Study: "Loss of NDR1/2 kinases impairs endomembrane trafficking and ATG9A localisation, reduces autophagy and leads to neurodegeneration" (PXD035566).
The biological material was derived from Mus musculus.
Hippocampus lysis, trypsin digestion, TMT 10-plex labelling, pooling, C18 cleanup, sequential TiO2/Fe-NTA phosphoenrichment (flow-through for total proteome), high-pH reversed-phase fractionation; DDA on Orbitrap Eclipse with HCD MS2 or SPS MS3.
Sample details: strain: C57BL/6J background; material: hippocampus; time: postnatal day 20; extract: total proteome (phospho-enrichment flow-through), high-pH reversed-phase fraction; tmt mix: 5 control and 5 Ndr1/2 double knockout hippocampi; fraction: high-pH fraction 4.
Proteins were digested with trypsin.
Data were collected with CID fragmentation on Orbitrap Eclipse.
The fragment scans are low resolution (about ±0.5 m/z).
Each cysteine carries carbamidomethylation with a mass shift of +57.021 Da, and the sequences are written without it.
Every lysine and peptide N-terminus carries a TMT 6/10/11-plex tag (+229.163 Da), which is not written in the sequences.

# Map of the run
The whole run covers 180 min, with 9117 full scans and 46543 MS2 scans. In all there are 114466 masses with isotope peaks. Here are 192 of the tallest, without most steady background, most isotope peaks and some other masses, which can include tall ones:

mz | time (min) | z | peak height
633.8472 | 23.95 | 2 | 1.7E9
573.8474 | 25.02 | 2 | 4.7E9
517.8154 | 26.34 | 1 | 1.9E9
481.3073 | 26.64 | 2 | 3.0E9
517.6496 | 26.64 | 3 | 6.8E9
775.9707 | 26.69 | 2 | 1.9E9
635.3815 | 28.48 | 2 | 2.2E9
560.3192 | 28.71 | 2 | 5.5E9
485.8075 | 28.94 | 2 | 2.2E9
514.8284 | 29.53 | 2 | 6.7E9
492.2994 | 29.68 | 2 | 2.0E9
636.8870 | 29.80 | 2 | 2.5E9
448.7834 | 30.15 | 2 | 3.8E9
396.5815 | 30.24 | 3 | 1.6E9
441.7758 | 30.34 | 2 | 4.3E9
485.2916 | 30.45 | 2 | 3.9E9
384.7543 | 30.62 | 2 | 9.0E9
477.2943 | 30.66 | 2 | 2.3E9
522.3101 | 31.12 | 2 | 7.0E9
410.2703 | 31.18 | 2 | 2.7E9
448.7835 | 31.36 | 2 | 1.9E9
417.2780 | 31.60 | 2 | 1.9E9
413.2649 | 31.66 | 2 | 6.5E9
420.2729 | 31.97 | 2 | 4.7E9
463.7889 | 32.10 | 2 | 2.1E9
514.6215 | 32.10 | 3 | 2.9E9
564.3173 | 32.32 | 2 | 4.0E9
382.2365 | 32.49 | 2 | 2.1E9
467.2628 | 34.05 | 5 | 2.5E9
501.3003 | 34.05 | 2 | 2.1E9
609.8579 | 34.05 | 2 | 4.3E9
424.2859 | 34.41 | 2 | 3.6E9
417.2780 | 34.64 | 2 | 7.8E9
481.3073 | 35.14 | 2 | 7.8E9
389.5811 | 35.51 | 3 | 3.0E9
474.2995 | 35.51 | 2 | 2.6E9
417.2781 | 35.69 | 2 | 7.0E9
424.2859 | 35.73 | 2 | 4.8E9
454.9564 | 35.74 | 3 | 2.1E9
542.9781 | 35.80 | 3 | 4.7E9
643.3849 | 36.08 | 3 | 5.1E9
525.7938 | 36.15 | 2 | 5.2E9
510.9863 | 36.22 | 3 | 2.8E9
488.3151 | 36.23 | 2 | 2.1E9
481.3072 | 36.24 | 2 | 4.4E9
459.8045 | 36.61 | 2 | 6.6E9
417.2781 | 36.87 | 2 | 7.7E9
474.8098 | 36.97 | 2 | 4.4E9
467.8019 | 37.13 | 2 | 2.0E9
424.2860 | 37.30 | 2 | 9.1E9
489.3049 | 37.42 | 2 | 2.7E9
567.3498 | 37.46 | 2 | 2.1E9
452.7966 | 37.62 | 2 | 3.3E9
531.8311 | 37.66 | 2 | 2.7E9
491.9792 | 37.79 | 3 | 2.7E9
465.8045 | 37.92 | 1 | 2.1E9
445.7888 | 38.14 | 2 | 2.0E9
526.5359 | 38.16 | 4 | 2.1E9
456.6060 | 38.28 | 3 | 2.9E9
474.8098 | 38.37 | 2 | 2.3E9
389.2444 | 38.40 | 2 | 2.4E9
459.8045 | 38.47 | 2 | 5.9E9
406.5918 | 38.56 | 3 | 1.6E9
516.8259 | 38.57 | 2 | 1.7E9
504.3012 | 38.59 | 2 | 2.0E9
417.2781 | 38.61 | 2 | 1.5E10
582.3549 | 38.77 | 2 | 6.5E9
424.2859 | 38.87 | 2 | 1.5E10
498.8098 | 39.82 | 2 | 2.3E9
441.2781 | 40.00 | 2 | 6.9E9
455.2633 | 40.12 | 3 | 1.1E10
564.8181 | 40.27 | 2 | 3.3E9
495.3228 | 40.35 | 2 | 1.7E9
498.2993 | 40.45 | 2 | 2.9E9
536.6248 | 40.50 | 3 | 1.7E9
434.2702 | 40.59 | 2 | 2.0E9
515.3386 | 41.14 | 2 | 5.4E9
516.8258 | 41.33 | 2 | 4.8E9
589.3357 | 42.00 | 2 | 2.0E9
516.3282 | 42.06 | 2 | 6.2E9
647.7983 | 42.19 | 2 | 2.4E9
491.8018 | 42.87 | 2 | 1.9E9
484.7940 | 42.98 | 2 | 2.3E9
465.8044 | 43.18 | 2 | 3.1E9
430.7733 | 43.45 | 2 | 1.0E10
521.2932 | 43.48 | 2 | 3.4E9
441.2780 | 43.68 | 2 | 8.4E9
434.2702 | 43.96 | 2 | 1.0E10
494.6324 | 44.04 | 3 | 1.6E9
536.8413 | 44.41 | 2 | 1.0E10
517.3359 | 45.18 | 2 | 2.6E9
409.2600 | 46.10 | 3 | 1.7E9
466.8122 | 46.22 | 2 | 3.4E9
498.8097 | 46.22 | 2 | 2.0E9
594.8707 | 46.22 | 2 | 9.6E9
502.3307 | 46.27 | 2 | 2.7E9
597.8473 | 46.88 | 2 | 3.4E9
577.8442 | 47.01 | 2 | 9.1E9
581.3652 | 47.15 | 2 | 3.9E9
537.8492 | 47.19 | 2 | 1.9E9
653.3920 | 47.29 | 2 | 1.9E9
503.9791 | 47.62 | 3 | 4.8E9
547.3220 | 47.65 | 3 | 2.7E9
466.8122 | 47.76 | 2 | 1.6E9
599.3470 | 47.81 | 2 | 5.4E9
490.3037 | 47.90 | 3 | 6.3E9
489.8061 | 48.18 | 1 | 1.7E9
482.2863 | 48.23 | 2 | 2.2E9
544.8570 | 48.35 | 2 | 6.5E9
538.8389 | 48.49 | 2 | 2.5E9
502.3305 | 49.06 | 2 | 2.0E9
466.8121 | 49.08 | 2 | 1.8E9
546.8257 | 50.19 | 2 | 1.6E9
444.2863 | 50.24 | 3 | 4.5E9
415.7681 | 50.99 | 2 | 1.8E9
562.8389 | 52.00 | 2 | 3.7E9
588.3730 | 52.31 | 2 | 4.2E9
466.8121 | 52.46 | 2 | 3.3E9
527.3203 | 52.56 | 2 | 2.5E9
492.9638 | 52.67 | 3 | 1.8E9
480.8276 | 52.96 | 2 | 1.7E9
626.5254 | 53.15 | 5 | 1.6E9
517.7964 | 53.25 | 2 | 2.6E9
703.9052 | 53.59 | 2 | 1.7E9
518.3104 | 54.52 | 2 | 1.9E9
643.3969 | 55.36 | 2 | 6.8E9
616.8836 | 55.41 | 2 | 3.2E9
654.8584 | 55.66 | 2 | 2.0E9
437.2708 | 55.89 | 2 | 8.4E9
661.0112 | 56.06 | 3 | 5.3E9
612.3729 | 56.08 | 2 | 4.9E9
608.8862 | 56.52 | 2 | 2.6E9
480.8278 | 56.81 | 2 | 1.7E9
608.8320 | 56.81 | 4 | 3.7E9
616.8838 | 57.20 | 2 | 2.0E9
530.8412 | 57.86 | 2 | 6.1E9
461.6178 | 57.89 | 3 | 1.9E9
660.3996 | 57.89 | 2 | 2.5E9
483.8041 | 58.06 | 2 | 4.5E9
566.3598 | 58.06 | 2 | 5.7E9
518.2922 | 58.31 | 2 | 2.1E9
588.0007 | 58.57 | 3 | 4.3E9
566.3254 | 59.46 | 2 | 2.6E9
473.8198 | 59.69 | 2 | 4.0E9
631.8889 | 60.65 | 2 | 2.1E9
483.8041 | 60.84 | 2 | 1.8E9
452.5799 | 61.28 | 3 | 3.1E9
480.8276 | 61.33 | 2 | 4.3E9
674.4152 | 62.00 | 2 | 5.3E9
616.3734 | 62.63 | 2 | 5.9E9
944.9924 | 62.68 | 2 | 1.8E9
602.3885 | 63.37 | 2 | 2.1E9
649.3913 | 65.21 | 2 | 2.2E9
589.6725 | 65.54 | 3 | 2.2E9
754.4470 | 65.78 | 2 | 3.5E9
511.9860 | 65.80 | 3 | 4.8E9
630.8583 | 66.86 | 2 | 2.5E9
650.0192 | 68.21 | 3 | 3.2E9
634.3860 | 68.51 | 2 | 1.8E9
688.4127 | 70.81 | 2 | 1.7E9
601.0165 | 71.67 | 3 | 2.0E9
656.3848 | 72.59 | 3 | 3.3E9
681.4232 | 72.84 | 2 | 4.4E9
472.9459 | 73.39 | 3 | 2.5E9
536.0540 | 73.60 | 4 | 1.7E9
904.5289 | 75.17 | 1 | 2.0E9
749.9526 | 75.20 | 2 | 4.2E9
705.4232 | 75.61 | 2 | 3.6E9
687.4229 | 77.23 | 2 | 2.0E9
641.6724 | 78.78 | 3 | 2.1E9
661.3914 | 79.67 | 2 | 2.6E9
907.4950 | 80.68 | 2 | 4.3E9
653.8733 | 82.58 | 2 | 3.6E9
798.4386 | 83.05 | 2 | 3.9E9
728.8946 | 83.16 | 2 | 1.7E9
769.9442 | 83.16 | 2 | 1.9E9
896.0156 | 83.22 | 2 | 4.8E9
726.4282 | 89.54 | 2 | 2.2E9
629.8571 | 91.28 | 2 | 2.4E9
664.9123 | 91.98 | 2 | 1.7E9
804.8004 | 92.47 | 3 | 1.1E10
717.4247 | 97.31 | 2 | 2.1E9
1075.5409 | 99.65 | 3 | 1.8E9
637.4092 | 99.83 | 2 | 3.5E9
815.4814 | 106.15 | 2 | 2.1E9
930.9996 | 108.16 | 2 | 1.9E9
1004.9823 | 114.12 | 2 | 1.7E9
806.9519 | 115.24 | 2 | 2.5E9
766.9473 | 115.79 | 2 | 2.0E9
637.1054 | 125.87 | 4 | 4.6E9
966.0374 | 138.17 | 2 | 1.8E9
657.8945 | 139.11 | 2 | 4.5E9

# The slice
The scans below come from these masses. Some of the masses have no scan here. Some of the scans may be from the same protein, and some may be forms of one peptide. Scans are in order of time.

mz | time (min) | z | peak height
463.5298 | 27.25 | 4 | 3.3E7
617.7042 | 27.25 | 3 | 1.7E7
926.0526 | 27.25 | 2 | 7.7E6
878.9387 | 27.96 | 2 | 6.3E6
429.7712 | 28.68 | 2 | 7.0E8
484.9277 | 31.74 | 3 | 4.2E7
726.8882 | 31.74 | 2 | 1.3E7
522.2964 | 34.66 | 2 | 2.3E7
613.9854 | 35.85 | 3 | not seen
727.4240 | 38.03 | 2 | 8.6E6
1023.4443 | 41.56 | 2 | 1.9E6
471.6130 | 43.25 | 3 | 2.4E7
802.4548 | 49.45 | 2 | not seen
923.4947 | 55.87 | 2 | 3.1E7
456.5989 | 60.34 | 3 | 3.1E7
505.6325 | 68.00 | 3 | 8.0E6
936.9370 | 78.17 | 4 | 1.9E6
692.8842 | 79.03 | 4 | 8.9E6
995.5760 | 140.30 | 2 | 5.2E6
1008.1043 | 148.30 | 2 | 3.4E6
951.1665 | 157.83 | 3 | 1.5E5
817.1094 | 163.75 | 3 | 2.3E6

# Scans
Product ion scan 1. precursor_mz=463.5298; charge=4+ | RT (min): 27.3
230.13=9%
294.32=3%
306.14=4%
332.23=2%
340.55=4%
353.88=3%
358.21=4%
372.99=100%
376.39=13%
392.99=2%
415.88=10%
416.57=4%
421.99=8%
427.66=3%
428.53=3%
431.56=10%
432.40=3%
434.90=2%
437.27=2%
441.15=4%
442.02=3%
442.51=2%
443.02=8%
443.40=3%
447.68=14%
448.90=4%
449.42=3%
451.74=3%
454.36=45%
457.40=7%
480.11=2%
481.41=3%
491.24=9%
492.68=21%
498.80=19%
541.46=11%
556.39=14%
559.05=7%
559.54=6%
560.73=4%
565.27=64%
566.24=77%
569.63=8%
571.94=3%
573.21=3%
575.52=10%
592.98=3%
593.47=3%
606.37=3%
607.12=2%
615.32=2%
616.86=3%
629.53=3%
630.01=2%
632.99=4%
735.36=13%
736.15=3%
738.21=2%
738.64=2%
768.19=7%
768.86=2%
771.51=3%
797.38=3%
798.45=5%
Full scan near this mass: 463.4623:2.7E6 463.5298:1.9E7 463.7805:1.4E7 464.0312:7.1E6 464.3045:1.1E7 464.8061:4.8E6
Fragment matches: y1 +K = 376.39 | y2 +D = 491.24 | y3 +D = 606.37 | y4 +E = 735.36 | y6++ +GD = 454.36 | b4+++ = 372.99 | b7+++ or b3-H2O++ = 492.68
Likeliest peptide: KKGDEDDK
Conf.: probable
Source protein: Proteasome activator complex subunit 1 (Psme1, P97371)

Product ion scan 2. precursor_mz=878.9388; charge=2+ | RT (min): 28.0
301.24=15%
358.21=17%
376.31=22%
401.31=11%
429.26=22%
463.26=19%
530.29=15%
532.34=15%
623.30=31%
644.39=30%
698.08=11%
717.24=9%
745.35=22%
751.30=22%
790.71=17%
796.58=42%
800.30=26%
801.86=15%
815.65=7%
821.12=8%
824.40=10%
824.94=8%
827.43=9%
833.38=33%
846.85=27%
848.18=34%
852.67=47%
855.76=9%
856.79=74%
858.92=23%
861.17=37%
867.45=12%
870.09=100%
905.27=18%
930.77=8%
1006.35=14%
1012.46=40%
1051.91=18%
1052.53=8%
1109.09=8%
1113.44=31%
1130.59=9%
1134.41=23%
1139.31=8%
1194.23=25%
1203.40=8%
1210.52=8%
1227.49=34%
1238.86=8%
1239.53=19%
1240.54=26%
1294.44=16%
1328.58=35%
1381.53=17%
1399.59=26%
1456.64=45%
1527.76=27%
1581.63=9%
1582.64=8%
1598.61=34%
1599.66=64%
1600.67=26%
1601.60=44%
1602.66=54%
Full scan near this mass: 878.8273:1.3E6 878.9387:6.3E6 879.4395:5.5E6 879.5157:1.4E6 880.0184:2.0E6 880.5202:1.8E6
Fragment matches: y1 +K = 376.31 | y2 +S = 463.26 | y3 +C = 623.30 | y4 +Q = 751.30 | y6 +CT = 1012.46 | y7 +T = 1113.44 | y8 +N = 1227.49 | y9 +T = 1328.58 | y10 +A = 1399.59 | y11 +G = 1456.64 | b1 +A = 301.24 | b2 +G = 358.21 | b3 +A = 429.26 | b4 +T = 530.29 | b5 +N = 644.39 | b6 +T = 745.35 | b7 +C = 905.27 | b8 +T = 1006.35 | b9 +Q = 1134.41 | b10 +C = 1294.44 | b11 +S = 1381.53 | y8-NH3 = 1210.52 | a3 = 401.31 | parent-H2O++ = 870.09
Likeliest peptide: AGATNTCTQCSK
Conf.: confident
Source protein: Spermatogenesis-associated protein 2 (Spata2, Q8K004)

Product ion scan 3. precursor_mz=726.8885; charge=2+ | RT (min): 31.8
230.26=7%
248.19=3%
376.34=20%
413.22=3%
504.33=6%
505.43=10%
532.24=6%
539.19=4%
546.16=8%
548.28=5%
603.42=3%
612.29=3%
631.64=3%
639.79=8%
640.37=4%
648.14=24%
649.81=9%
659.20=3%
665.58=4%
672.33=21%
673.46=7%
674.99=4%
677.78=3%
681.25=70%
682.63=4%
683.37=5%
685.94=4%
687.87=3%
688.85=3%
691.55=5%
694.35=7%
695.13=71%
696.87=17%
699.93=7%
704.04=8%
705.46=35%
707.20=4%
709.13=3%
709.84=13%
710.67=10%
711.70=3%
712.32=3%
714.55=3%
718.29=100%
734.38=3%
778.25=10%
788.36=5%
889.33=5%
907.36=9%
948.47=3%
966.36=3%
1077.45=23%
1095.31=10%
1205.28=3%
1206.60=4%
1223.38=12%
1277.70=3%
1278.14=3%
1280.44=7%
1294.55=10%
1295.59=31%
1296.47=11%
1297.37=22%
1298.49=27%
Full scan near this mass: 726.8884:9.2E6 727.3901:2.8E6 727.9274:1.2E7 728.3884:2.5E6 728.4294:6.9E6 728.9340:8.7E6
Fragment matches: y1 +K = 376.34 | y2 +E = 505.43 | y4 +LC = 778.25 | y5 +E = 907.36 | y6++ +R = 532.24 | b2 +CR = 546.16 | b4 +EL = 788.36 | b5 +C = 948.47 | b6 +E = 1077.45 | y3-NH3 = 648.14 | y5-H2O = 889.33 | parent-H2O++ = 718.29
Likeliest peptide: CRELCEK
Conf.: confident
Source protein: Stress-induced-phosphoprotein 1 (Stip1, Q60864)

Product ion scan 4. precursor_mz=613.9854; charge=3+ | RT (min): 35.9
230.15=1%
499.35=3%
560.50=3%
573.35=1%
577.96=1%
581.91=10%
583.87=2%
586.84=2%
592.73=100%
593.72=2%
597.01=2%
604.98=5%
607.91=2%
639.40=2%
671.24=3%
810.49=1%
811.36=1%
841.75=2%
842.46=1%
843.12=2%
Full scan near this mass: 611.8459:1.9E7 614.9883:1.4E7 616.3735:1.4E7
Fragment matches: y10++ = 671.24 | b3 +GPD = 499.35
Likeliest peptide: GPDNSM[Oxidation]GFGAERK
Conf.: possible
Source protein: Cold shock domain-containing protein E1 (Csde1, Q91W50), if the peptide is right

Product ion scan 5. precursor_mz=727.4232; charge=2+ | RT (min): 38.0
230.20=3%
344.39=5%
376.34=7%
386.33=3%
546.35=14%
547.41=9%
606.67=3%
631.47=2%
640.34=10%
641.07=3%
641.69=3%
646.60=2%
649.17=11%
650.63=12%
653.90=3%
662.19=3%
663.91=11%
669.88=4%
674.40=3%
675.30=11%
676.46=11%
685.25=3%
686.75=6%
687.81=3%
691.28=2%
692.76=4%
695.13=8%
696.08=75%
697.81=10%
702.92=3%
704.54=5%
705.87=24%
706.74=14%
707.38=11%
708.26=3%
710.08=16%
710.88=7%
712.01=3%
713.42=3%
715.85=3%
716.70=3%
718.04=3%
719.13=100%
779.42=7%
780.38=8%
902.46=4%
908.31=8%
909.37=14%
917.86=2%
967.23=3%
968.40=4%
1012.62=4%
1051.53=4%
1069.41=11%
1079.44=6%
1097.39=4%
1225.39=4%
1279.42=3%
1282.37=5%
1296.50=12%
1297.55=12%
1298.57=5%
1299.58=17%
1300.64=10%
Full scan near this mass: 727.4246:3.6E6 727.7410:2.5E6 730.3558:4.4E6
Fragment matches: y1 +K = 376.34 | y3 +GL = 546.35 | y4 +E = 675.30 | b1 +R = 386.33 | b3 +TY = 650.63 | b4 +E = 779.42 | b5 +E = 908.31 | y7-NH3 = 1051.53
Likeliest peptide: RTYEEGLK
Conf.: confident
Source protein: Stress-induced-phosphoprotein 1 (Stip1, Q60864)

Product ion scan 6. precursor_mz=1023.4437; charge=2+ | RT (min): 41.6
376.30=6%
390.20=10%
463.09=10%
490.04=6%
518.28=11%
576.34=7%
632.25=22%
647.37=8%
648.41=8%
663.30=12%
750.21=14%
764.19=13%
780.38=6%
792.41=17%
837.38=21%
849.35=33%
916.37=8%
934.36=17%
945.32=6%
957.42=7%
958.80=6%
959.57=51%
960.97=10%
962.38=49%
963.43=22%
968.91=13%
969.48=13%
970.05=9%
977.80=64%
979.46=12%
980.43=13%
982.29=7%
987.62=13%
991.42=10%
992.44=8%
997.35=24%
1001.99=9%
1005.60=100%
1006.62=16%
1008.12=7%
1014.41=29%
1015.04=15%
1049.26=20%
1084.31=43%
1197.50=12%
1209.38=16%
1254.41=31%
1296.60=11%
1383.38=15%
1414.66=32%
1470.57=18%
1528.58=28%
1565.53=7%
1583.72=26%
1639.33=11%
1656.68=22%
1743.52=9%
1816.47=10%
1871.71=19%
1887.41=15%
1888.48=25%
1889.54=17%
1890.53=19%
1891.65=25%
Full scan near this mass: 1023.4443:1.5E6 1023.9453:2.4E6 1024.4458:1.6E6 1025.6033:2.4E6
Fragment matches: y3 +CQR = 463.09 | y4 +L = 576.34 | y5 +S = 663.30 | y6 +S = 750.21 | y7 +S = 837.38 | y8 +C = 997.35 | y9 +S = 1084.31 | y10 +L = 1197.50 | y11 +G = 1254.41 | y12 +C = 1414.66 | y13 +N = 1528.58 | y14 +Q = 1656.68 | b1 +C = 390.20 | b2 +Q = 518.28 | b3 +N = 632.25 | b4 +C = 792.41 | b5 +G = 849.35 | b6 +L = 962.38 | b8 +SC = 1209.38 | b9 +S = 1296.60 | b10 +S = 1383.38 | b11 +S = 1470.57 | b12 +L = 1583.72 | b13 +C = 1743.52 | b14 +Q = 1871.71 | y8-H2O = 979.46 | y8-NH3 = 980.43 | b6-NH3 = 945.32 | b12-H2O = 1565.53 | a6 = 934.36 | parent-H2O++ = 1014.41 | b6 13C = 963.43
Likeliest peptide: CQNCGLSCSSSLCQR
Conf.: confident
Source protein: Spermatogenesis-associated protein 2 (Spata2, Q8K004)

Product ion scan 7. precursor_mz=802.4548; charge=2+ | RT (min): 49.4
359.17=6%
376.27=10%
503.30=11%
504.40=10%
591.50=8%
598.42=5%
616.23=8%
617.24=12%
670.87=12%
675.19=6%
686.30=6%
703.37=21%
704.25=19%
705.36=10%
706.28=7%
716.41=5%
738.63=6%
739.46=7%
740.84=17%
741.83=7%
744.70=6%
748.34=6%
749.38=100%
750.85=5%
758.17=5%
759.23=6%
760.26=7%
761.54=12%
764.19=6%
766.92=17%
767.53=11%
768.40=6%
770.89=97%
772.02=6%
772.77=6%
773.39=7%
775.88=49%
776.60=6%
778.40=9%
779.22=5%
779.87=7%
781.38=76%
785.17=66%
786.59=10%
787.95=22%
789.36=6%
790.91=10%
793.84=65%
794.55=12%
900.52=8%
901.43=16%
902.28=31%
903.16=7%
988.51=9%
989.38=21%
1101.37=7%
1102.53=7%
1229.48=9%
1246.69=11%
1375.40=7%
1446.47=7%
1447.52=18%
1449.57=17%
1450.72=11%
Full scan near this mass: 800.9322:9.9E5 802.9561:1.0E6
Fragment matches: y1 +K = 376.27 | y3 +SQ = 591.50 | y6 +PVN = 901.43 | y7 +S = 988.51 | b3 +EGS = 503.30 | b4 +L = 616.23 | b5 +S = 703.37 | y5-H2O = 786.59 | b4-H2O = 598.42 | parent-H2O++ = 793.84
Likeliest peptide: EGSLSPVNSQK
Conf.: confident
Source protein: E3 ubiquitin-protein ligase HECW1 (Hecw1, Q8K4P8)

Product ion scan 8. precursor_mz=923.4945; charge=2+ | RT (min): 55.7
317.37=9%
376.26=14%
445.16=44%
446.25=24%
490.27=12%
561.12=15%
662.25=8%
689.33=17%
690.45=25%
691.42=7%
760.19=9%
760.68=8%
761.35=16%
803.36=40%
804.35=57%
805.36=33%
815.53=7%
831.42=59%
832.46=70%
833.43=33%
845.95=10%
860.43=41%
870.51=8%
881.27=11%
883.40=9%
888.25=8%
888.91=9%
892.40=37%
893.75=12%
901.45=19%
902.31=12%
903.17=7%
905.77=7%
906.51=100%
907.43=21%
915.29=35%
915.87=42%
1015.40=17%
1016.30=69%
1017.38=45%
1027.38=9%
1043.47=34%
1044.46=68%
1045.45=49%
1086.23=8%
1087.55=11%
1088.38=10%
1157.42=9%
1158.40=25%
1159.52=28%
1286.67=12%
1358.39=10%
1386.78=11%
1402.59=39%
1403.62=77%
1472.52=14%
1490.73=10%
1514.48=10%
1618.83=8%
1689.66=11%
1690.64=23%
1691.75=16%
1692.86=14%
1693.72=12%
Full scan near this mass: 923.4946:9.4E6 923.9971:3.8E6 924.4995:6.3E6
Fragment matches: y1 +K = 376.26 | y2 +N = 490.27 | y3 +A = 561.12 | y5 +AQ = 760.19 | y6 +A = 831.42 | y8 +PD = 1043.47 | b1 +S = 317.37 | b2 +Q = 445.16 | b5 +PFN = 803.36 | b7 +PD = 1015.40 | b8 +A = 1086.23 | y10-H2O = 1286.67 | b6-NH3 = 883.40 | b4 or y4 = 689.33 | b9 or y9 = 1157.42 | parent-NH3++ = 915.29
Likeliest peptide: SQPFNPDAAQANK
Conf.: confident
Source protein: Rap guanine nucleotide exchange factor 4 (Rapgef4, Q9EQZ6)

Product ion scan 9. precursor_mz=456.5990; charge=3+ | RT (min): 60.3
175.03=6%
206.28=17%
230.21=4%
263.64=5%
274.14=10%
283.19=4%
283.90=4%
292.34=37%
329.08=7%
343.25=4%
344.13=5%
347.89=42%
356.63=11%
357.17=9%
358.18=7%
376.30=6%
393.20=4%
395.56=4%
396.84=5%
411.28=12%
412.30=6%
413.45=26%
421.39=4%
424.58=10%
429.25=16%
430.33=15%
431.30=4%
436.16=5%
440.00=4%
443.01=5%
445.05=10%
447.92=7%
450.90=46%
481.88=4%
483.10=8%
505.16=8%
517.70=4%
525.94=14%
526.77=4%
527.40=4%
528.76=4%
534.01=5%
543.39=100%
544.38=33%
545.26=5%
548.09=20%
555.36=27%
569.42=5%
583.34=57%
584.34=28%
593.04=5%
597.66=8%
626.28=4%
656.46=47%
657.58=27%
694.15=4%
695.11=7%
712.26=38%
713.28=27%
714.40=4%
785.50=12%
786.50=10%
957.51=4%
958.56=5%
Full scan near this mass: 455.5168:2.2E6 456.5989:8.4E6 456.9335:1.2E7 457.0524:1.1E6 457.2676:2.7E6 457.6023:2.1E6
Fragment matches: y2 +VR = 274.14 | y3 +H = 411.28 | y3++ = 206.28 | y4++ +D = 263.64 | y5 +G = 583.34 | y5++ = 292.34 | y6 +E = 712.26 | y6++ = 356.63 | y7++ +L = 413.45 | b3 +VTL = 543.39 | b4 +L = 656.46 | b5 +E = 785.50 | b7 +GD = 957.51 | b8++ +H = 548.09 | b9++ +V = 597.66 | parent-H2O+++ = 450.90 | b3 13C = 544.38 | y5 13C = 584.34
Likeliest peptide: VTLLEGDHVR
Conf.: confident
Source protein: Cold shock domain-containing protein E1 (Csde1, Q91W50)

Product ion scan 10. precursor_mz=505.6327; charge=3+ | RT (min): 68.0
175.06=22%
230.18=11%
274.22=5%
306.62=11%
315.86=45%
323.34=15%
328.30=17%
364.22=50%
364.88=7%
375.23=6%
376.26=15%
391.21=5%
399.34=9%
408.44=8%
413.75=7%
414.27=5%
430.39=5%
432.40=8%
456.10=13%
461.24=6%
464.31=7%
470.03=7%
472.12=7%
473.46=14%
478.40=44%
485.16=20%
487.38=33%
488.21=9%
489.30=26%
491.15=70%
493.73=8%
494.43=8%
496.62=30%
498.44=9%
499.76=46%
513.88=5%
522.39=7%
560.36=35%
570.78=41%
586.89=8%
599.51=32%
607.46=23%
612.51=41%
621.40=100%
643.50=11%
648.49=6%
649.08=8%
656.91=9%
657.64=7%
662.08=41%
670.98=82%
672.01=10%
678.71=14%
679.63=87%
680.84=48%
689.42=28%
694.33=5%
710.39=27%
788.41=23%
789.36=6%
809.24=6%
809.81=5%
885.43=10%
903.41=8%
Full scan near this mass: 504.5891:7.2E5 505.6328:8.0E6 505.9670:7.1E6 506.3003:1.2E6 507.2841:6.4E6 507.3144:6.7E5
Fragment matches: y1 +R = 175.06 | y2 +V = 274.22 | y3 +T = 375.23 | y4 +N = 489.30 | y5 +A = 560.36 | y6 +E = 689.42 | y7 +V = 788.41 | y8 +D = 903.41 | y10++ +LR = 586.89 | b3 +ILR = 612.51 | b4++ +D = 364.22 | b5++ +V = 413.75 | b6++ +E = 478.40 | b7++ +A = 513.88 | b8++ +N = 570.78 | b9++ +T = 621.40 | b10++ +V = 670.98 | y8-H2O = 885.43 | b4-NH3 = 710.39 | b10-H2O++ = 662.08 | parent-H2O+++ = 499.76 | y7 13C = 789.36
Likeliest peptide: ILRDVEANTVR
Conf.: confident
Source protein: Rap guanine nucleotide exchange factor 4 (Rapgef4, Q9EQZ6)

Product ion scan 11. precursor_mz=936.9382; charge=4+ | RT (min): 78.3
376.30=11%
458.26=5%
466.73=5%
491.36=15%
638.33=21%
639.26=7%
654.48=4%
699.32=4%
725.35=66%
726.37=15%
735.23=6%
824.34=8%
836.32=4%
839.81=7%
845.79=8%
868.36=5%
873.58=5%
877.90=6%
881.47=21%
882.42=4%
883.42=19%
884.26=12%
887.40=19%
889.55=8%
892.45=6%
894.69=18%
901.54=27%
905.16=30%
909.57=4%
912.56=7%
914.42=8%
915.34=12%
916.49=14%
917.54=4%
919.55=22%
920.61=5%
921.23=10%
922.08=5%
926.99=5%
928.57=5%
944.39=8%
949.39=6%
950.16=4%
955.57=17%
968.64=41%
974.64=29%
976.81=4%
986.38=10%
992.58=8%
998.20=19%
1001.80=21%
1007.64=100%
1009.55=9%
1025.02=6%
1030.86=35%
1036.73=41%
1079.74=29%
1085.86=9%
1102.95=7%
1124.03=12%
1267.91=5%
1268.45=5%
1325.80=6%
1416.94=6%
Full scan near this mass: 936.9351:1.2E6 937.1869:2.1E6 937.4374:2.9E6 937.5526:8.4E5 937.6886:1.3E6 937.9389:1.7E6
Fragment matches: y1 +K = 376.30 | y2 +D = 491.36 | y3 +F = 638.33 | y4 +S = 725.35 | y6 +GV = 881.47 | y7 +S = 968.64 | b6 = 916.49 | b14++ = 1009.55 | b19+++ = 845.79 | b22+++ +NQS = 955.57 | b23+++ +G = 974.64 | b24+++ +V = 1007.64 | b26+++ +SF = 1085.86 | b27+++ +D = 1124.03 | b25+++ or b15-NH3++ = 1036.73 | y3 13C = 639.26 | y4 13C = 726.37 | y6 13C = 882.42 | b6 13C = 917.54
Likeliest peptide: MTVAHM[Oxidation]W[Dioxidation]FDNQIHEADTTENQSGVSFDK
Conf.: unlikely
Could also be: M[Oxidation]TVAHMW[Dioxidation]FDNQIHEADTTENQSGVSFDK - unlikely
Localization is not certain.
Source protein: Sodium/potassium-transporting ATPase subunit alpha-1 (Atp1a1, Q8VDN2), if the peptide is right

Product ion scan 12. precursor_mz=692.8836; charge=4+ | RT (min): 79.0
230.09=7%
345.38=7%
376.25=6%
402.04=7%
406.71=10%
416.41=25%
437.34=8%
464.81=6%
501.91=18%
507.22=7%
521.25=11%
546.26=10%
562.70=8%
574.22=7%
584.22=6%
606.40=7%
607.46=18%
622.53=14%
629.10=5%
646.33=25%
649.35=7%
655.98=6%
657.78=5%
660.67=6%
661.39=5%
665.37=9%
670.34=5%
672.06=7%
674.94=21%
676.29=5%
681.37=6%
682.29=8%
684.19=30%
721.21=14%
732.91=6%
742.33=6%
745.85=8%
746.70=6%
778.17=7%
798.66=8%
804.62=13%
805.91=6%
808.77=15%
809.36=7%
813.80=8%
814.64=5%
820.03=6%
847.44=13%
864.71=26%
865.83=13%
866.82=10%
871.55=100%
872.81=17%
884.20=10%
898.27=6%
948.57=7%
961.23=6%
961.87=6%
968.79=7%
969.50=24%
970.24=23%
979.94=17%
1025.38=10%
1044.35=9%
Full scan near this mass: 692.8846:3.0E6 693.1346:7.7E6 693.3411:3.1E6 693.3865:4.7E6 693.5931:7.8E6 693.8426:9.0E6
Fragment matches: y1 +K = 376.25 | y3 +NR = 646.33 | y5++ +QV = 437.34 | y6++ +E = 501.91 | y12++ = 864.71 | y14++ +PL = 969.50 | b1 +D = 345.38 | b3++ +KE = 416.41 | b5++ +PL = 521.25 | b7++ +TA = 607.46 | b9++ +YN = 745.85 | b11++ +FE = 884.20 | b12++ +E = 948.57
Likeliest peptide: DKEPLTAYNFEEQVNRK
Conf.: confident
Source protein: Multiple inositol polyphosphate phosphatase 1 (Minpp1, Q9Z2L6)

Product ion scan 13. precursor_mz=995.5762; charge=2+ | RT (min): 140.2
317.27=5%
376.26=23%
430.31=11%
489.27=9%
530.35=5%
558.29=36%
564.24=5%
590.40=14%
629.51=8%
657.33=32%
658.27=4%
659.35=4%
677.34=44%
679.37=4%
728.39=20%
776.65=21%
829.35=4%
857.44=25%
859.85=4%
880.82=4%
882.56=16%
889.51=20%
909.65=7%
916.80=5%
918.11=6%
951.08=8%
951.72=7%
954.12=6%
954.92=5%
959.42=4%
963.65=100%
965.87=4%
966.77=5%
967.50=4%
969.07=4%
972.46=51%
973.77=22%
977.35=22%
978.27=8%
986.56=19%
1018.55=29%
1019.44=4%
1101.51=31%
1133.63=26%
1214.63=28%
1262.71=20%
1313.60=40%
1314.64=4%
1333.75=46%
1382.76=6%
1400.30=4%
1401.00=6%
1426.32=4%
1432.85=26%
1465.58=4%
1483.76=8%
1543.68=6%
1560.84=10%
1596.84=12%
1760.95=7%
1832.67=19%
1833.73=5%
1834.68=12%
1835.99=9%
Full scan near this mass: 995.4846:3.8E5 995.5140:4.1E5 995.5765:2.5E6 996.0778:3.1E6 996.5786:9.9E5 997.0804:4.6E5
Fragment matches: y1 +K = 376.26 | y2 +L = 489.27 | y3 +T = 590.40 | y4 +S = 677.34 | y5 +V = 776.65 | y6 +L = 889.51 | y7 +E = 1018.55 | y8 +D = 1133.63 | y9 +E = 1262.71 | y10 +A = 1333.75 | y11 +V = 1432.85 | y12 +Q = 1560.84 | b1 +S = 317.27 | b2 +L = 430.31 | b3 +Q = 558.29 | b4 +V = 657.33 | b5 +A = 728.39 | b6 +E = 857.44 | b7 +D = 972.46 | b8 +E = 1101.51 | b9 +L = 1214.63 | b10 +V = 1313.60 | y4-H2O = 659.35 | b11-H2O = 1382.76 | b12-H2O = 1483.76 | b13-H2O = 1596.84 | a3 = 530.35 | a4 = 629.51 | parent-H2O++ = 986.56 | b4 13C = 658.27 | y7 13C = 1019.44 | b10 13C = 1314.64
Likeliest peptide: SLQVAEDELVSTLK
Conf.: confident
Source protein: Ubiquitin-like protein 4A (Ubl4a, P21126)

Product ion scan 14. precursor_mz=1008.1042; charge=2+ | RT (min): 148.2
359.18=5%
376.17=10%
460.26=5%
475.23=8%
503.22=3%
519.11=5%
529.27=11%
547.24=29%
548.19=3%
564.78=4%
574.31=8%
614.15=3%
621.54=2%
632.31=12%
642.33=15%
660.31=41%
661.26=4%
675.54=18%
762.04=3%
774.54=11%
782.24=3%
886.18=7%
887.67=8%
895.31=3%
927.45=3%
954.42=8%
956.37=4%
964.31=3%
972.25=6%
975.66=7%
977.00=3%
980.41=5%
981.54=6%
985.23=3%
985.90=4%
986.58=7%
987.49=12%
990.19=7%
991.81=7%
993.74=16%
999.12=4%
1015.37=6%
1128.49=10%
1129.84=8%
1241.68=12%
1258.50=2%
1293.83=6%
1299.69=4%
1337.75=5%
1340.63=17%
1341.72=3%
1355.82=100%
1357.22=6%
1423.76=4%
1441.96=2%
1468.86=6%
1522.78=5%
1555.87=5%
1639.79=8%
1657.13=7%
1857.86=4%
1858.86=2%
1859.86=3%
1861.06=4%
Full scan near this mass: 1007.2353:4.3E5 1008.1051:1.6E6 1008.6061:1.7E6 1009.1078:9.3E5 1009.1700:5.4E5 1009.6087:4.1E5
Fragment matches: y1 +K = 376.17 | y2 +V = 475.23 | y3 +V = 574.31 | y4 +T = 675.54 | y5 +V = 774.54 | y6 +L = 887.67 | y8 +EL = 1129.84 | y10 +PE = 1355.82 | y11 +I = 1468.86 | y12 +S = 1555.87 | y13 +T = 1657.13 | b2 +ET = 460.26 | b3 +S = 547.24 | b4 +I = 660.31 | b7 +PEE = 1015.37 | b8 +L = 1128.49 | b9 +L = 1241.68 | b10 +V = 1340.63 | b13 +TVV = 1639.79 | y10-H2O = 1337.75 | b3-H2O = 529.27 | b4-H2O = 642.33 | b11-H2O = 1423.76 | b12-H2O = 1522.78 | a3 = 519.11 | a4 = 632.31 | a7 = 987.49 | parent-H2O++ = 999.12 | b3 13C = 548.19 | b4 13C = 661.26 | b10 13C = 1341.72
Likeliest peptide: ETSIPEELLVTVVK
Conf.: confident
Source protein: VPS10 domain-containing receptor SorCS2 (Sorcs2, Q9EPR5)

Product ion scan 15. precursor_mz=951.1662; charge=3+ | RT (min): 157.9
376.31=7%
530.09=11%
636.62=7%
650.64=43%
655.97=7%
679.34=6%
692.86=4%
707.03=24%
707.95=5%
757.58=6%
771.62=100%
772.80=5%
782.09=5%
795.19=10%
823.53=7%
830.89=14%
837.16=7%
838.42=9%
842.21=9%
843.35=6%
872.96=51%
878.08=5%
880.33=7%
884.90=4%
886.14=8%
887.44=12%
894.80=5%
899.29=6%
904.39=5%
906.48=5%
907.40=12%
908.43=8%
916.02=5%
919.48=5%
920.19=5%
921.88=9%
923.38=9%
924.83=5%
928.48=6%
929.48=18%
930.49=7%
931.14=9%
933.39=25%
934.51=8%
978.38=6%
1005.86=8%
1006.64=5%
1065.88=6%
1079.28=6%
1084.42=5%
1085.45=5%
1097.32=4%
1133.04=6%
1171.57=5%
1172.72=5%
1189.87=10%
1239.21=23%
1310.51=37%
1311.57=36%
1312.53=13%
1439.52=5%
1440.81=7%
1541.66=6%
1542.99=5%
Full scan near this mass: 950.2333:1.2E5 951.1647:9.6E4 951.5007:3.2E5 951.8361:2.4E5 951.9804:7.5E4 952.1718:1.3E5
Fragment matches: y5 = 679.34 | y6 +Y = 842.21 | y8 +EL = 1084.42 | y10 +PE = 1310.51 | y10++ = 655.97 | y11 +E = 1439.52 | b6 = 929.48 | b7++ +E = 530.09 | b8 +L = 1171.57 | b9++ +Q = 650.64 | b10++ +L = 707.03 | b11 +E = 1541.66 | b11++ = 771.62 | y6 13C = 843.35 | b6 13C = 930.49 | y10 13C = 1311.57
Likeliest peptide: MDRALLELQLEPEELYQTFQR
Conf.: possible
Could also be: MDRALLELQLEPEEIYQTFQR - possible
I/L variants: identical fragment masses.
Source protein: Elongation factor 2 (Eef2, P58252)

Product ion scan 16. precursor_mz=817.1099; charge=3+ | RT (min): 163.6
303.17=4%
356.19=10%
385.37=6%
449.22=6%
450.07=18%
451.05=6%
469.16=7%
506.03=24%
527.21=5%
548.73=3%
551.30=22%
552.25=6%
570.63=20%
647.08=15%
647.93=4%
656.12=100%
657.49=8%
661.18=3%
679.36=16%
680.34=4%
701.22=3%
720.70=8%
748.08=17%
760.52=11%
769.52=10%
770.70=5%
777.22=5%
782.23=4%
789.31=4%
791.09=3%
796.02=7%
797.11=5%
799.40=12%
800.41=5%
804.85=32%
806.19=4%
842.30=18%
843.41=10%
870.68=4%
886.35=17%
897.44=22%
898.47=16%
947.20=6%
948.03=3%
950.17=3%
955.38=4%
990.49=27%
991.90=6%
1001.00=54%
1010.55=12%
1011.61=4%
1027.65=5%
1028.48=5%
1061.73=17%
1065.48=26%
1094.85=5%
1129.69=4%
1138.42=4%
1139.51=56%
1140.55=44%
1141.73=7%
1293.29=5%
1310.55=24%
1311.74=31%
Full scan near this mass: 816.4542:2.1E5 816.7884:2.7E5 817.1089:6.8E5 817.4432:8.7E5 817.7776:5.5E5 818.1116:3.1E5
Fragment matches: y2 +QR = 303.17 | y3 +F = 450.07 | y4 +T = 551.30 | y5 +Q = 679.36 | y6 +Y = 842.30 | y7 +L = 955.38 | y10 +PEE = 1310.55 | y11++ +E = 720.70 | b3 +ALL = 527.21 | b5 +EL = 769.52 | b7 +QL = 1010.55 | b8 +E = 1139.51 | b11++ +PEE = 748.08 | b12++ +L = 804.85 | b13++ +Y = 886.35 | b14++ +Q = 950.17 | b15++ +T = 1001.00 | y5-H2O = 661.18 | y10++ or b4 = 656.12 | b6 or y14++ = 897.44 | y3 13C = 451.05 | y4 13C = 552.25 | y5 13C = 680.34 | b5 13C = 770.70 | y6 13C = 843.41 | b7 13C = 1011.61 | b8 13C = 1140.55
Likeliest peptide: ALLELQLEPEELYQTFQR
Conf.: possible
Could also be: ALLELQLEPEEIYQTFQR - possible
I/L variants: identical fragment masses.
Source protein: Elongation factor 2 (Eef2, P58252)

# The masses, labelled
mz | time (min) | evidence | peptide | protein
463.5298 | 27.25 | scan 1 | KKGDEDDK | Psme1
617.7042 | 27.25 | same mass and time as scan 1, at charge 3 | KKGDEDDK | Psme1
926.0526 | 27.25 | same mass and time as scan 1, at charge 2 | KKGDEDDK | Psme1
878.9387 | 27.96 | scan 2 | AGATNTCTQCSK | Spata2
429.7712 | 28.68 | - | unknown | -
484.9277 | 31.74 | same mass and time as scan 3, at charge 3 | CRELCEK | Stip1
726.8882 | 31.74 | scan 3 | CRELCEK | Stip1
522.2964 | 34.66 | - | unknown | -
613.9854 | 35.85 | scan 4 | GPDNSM[Oxidation]GFGAERK (uncertain) | Csde1, if the peptide is right
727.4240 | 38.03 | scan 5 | RTYEEGLK | Stip1
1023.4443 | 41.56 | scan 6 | CQNCGLSCSSSLCQR | Spata2
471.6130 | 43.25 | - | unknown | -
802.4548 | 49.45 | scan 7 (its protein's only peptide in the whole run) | EGSLSPVNSQK | Hecw1 (rests on one peptide)
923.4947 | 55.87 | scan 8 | SQPFNPDAAQANK | Rapgef4
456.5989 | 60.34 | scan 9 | VTLLEGDHVR | Csde1
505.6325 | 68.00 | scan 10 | ILRDVEANTVR | Rapgef4
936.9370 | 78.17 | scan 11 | MTVAHM[Oxidation]W[Dioxidation]FDNQIHEADTTENQSGVSFDK (only a guess) | Atp1a1, if the peptide is right
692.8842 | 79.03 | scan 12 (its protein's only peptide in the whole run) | DKEPLTAYNFEEQVNRK | Minpp1 (rests on one peptide)
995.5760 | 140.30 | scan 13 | SLQVAEDELVSTLK | Ubl4a
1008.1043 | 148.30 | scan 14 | ETSIPEELLVTVVK | Sorcs2
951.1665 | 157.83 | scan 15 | MDRALLELQLEPEELYQTFQR (I or L uncertain) | Eef2
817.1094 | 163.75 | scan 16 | ALLELQLEPEELYQTFQR (I or L uncertain) | Eef2

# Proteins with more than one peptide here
- Scans 2 and 6: 2 peptides of Spermatogenesis-associated protein 2 (Spata2, Q8K004). These scans cover residues 377-391 and 461-472 of its 515 residues.
- Scans 3 and 5: 2 peptides of Stress-induced-phosphoprotein 1 (Stip1, Q60864). These scans cover residues 93-100 and 278-284 of its 543 residues.
- Scans 8 and 10: 2 peptides of Rap guanine nucleotide exchange factor 4 (Rapgef4, Q9EQZ6). These scans cover residues 456-466 and 966-978 of its 1011 residues.
- Scans 15 and 16: 2 peptides of Elongation factor 2 (Eef2, P58252). These scans cover residues 160-180 of its 858 residues.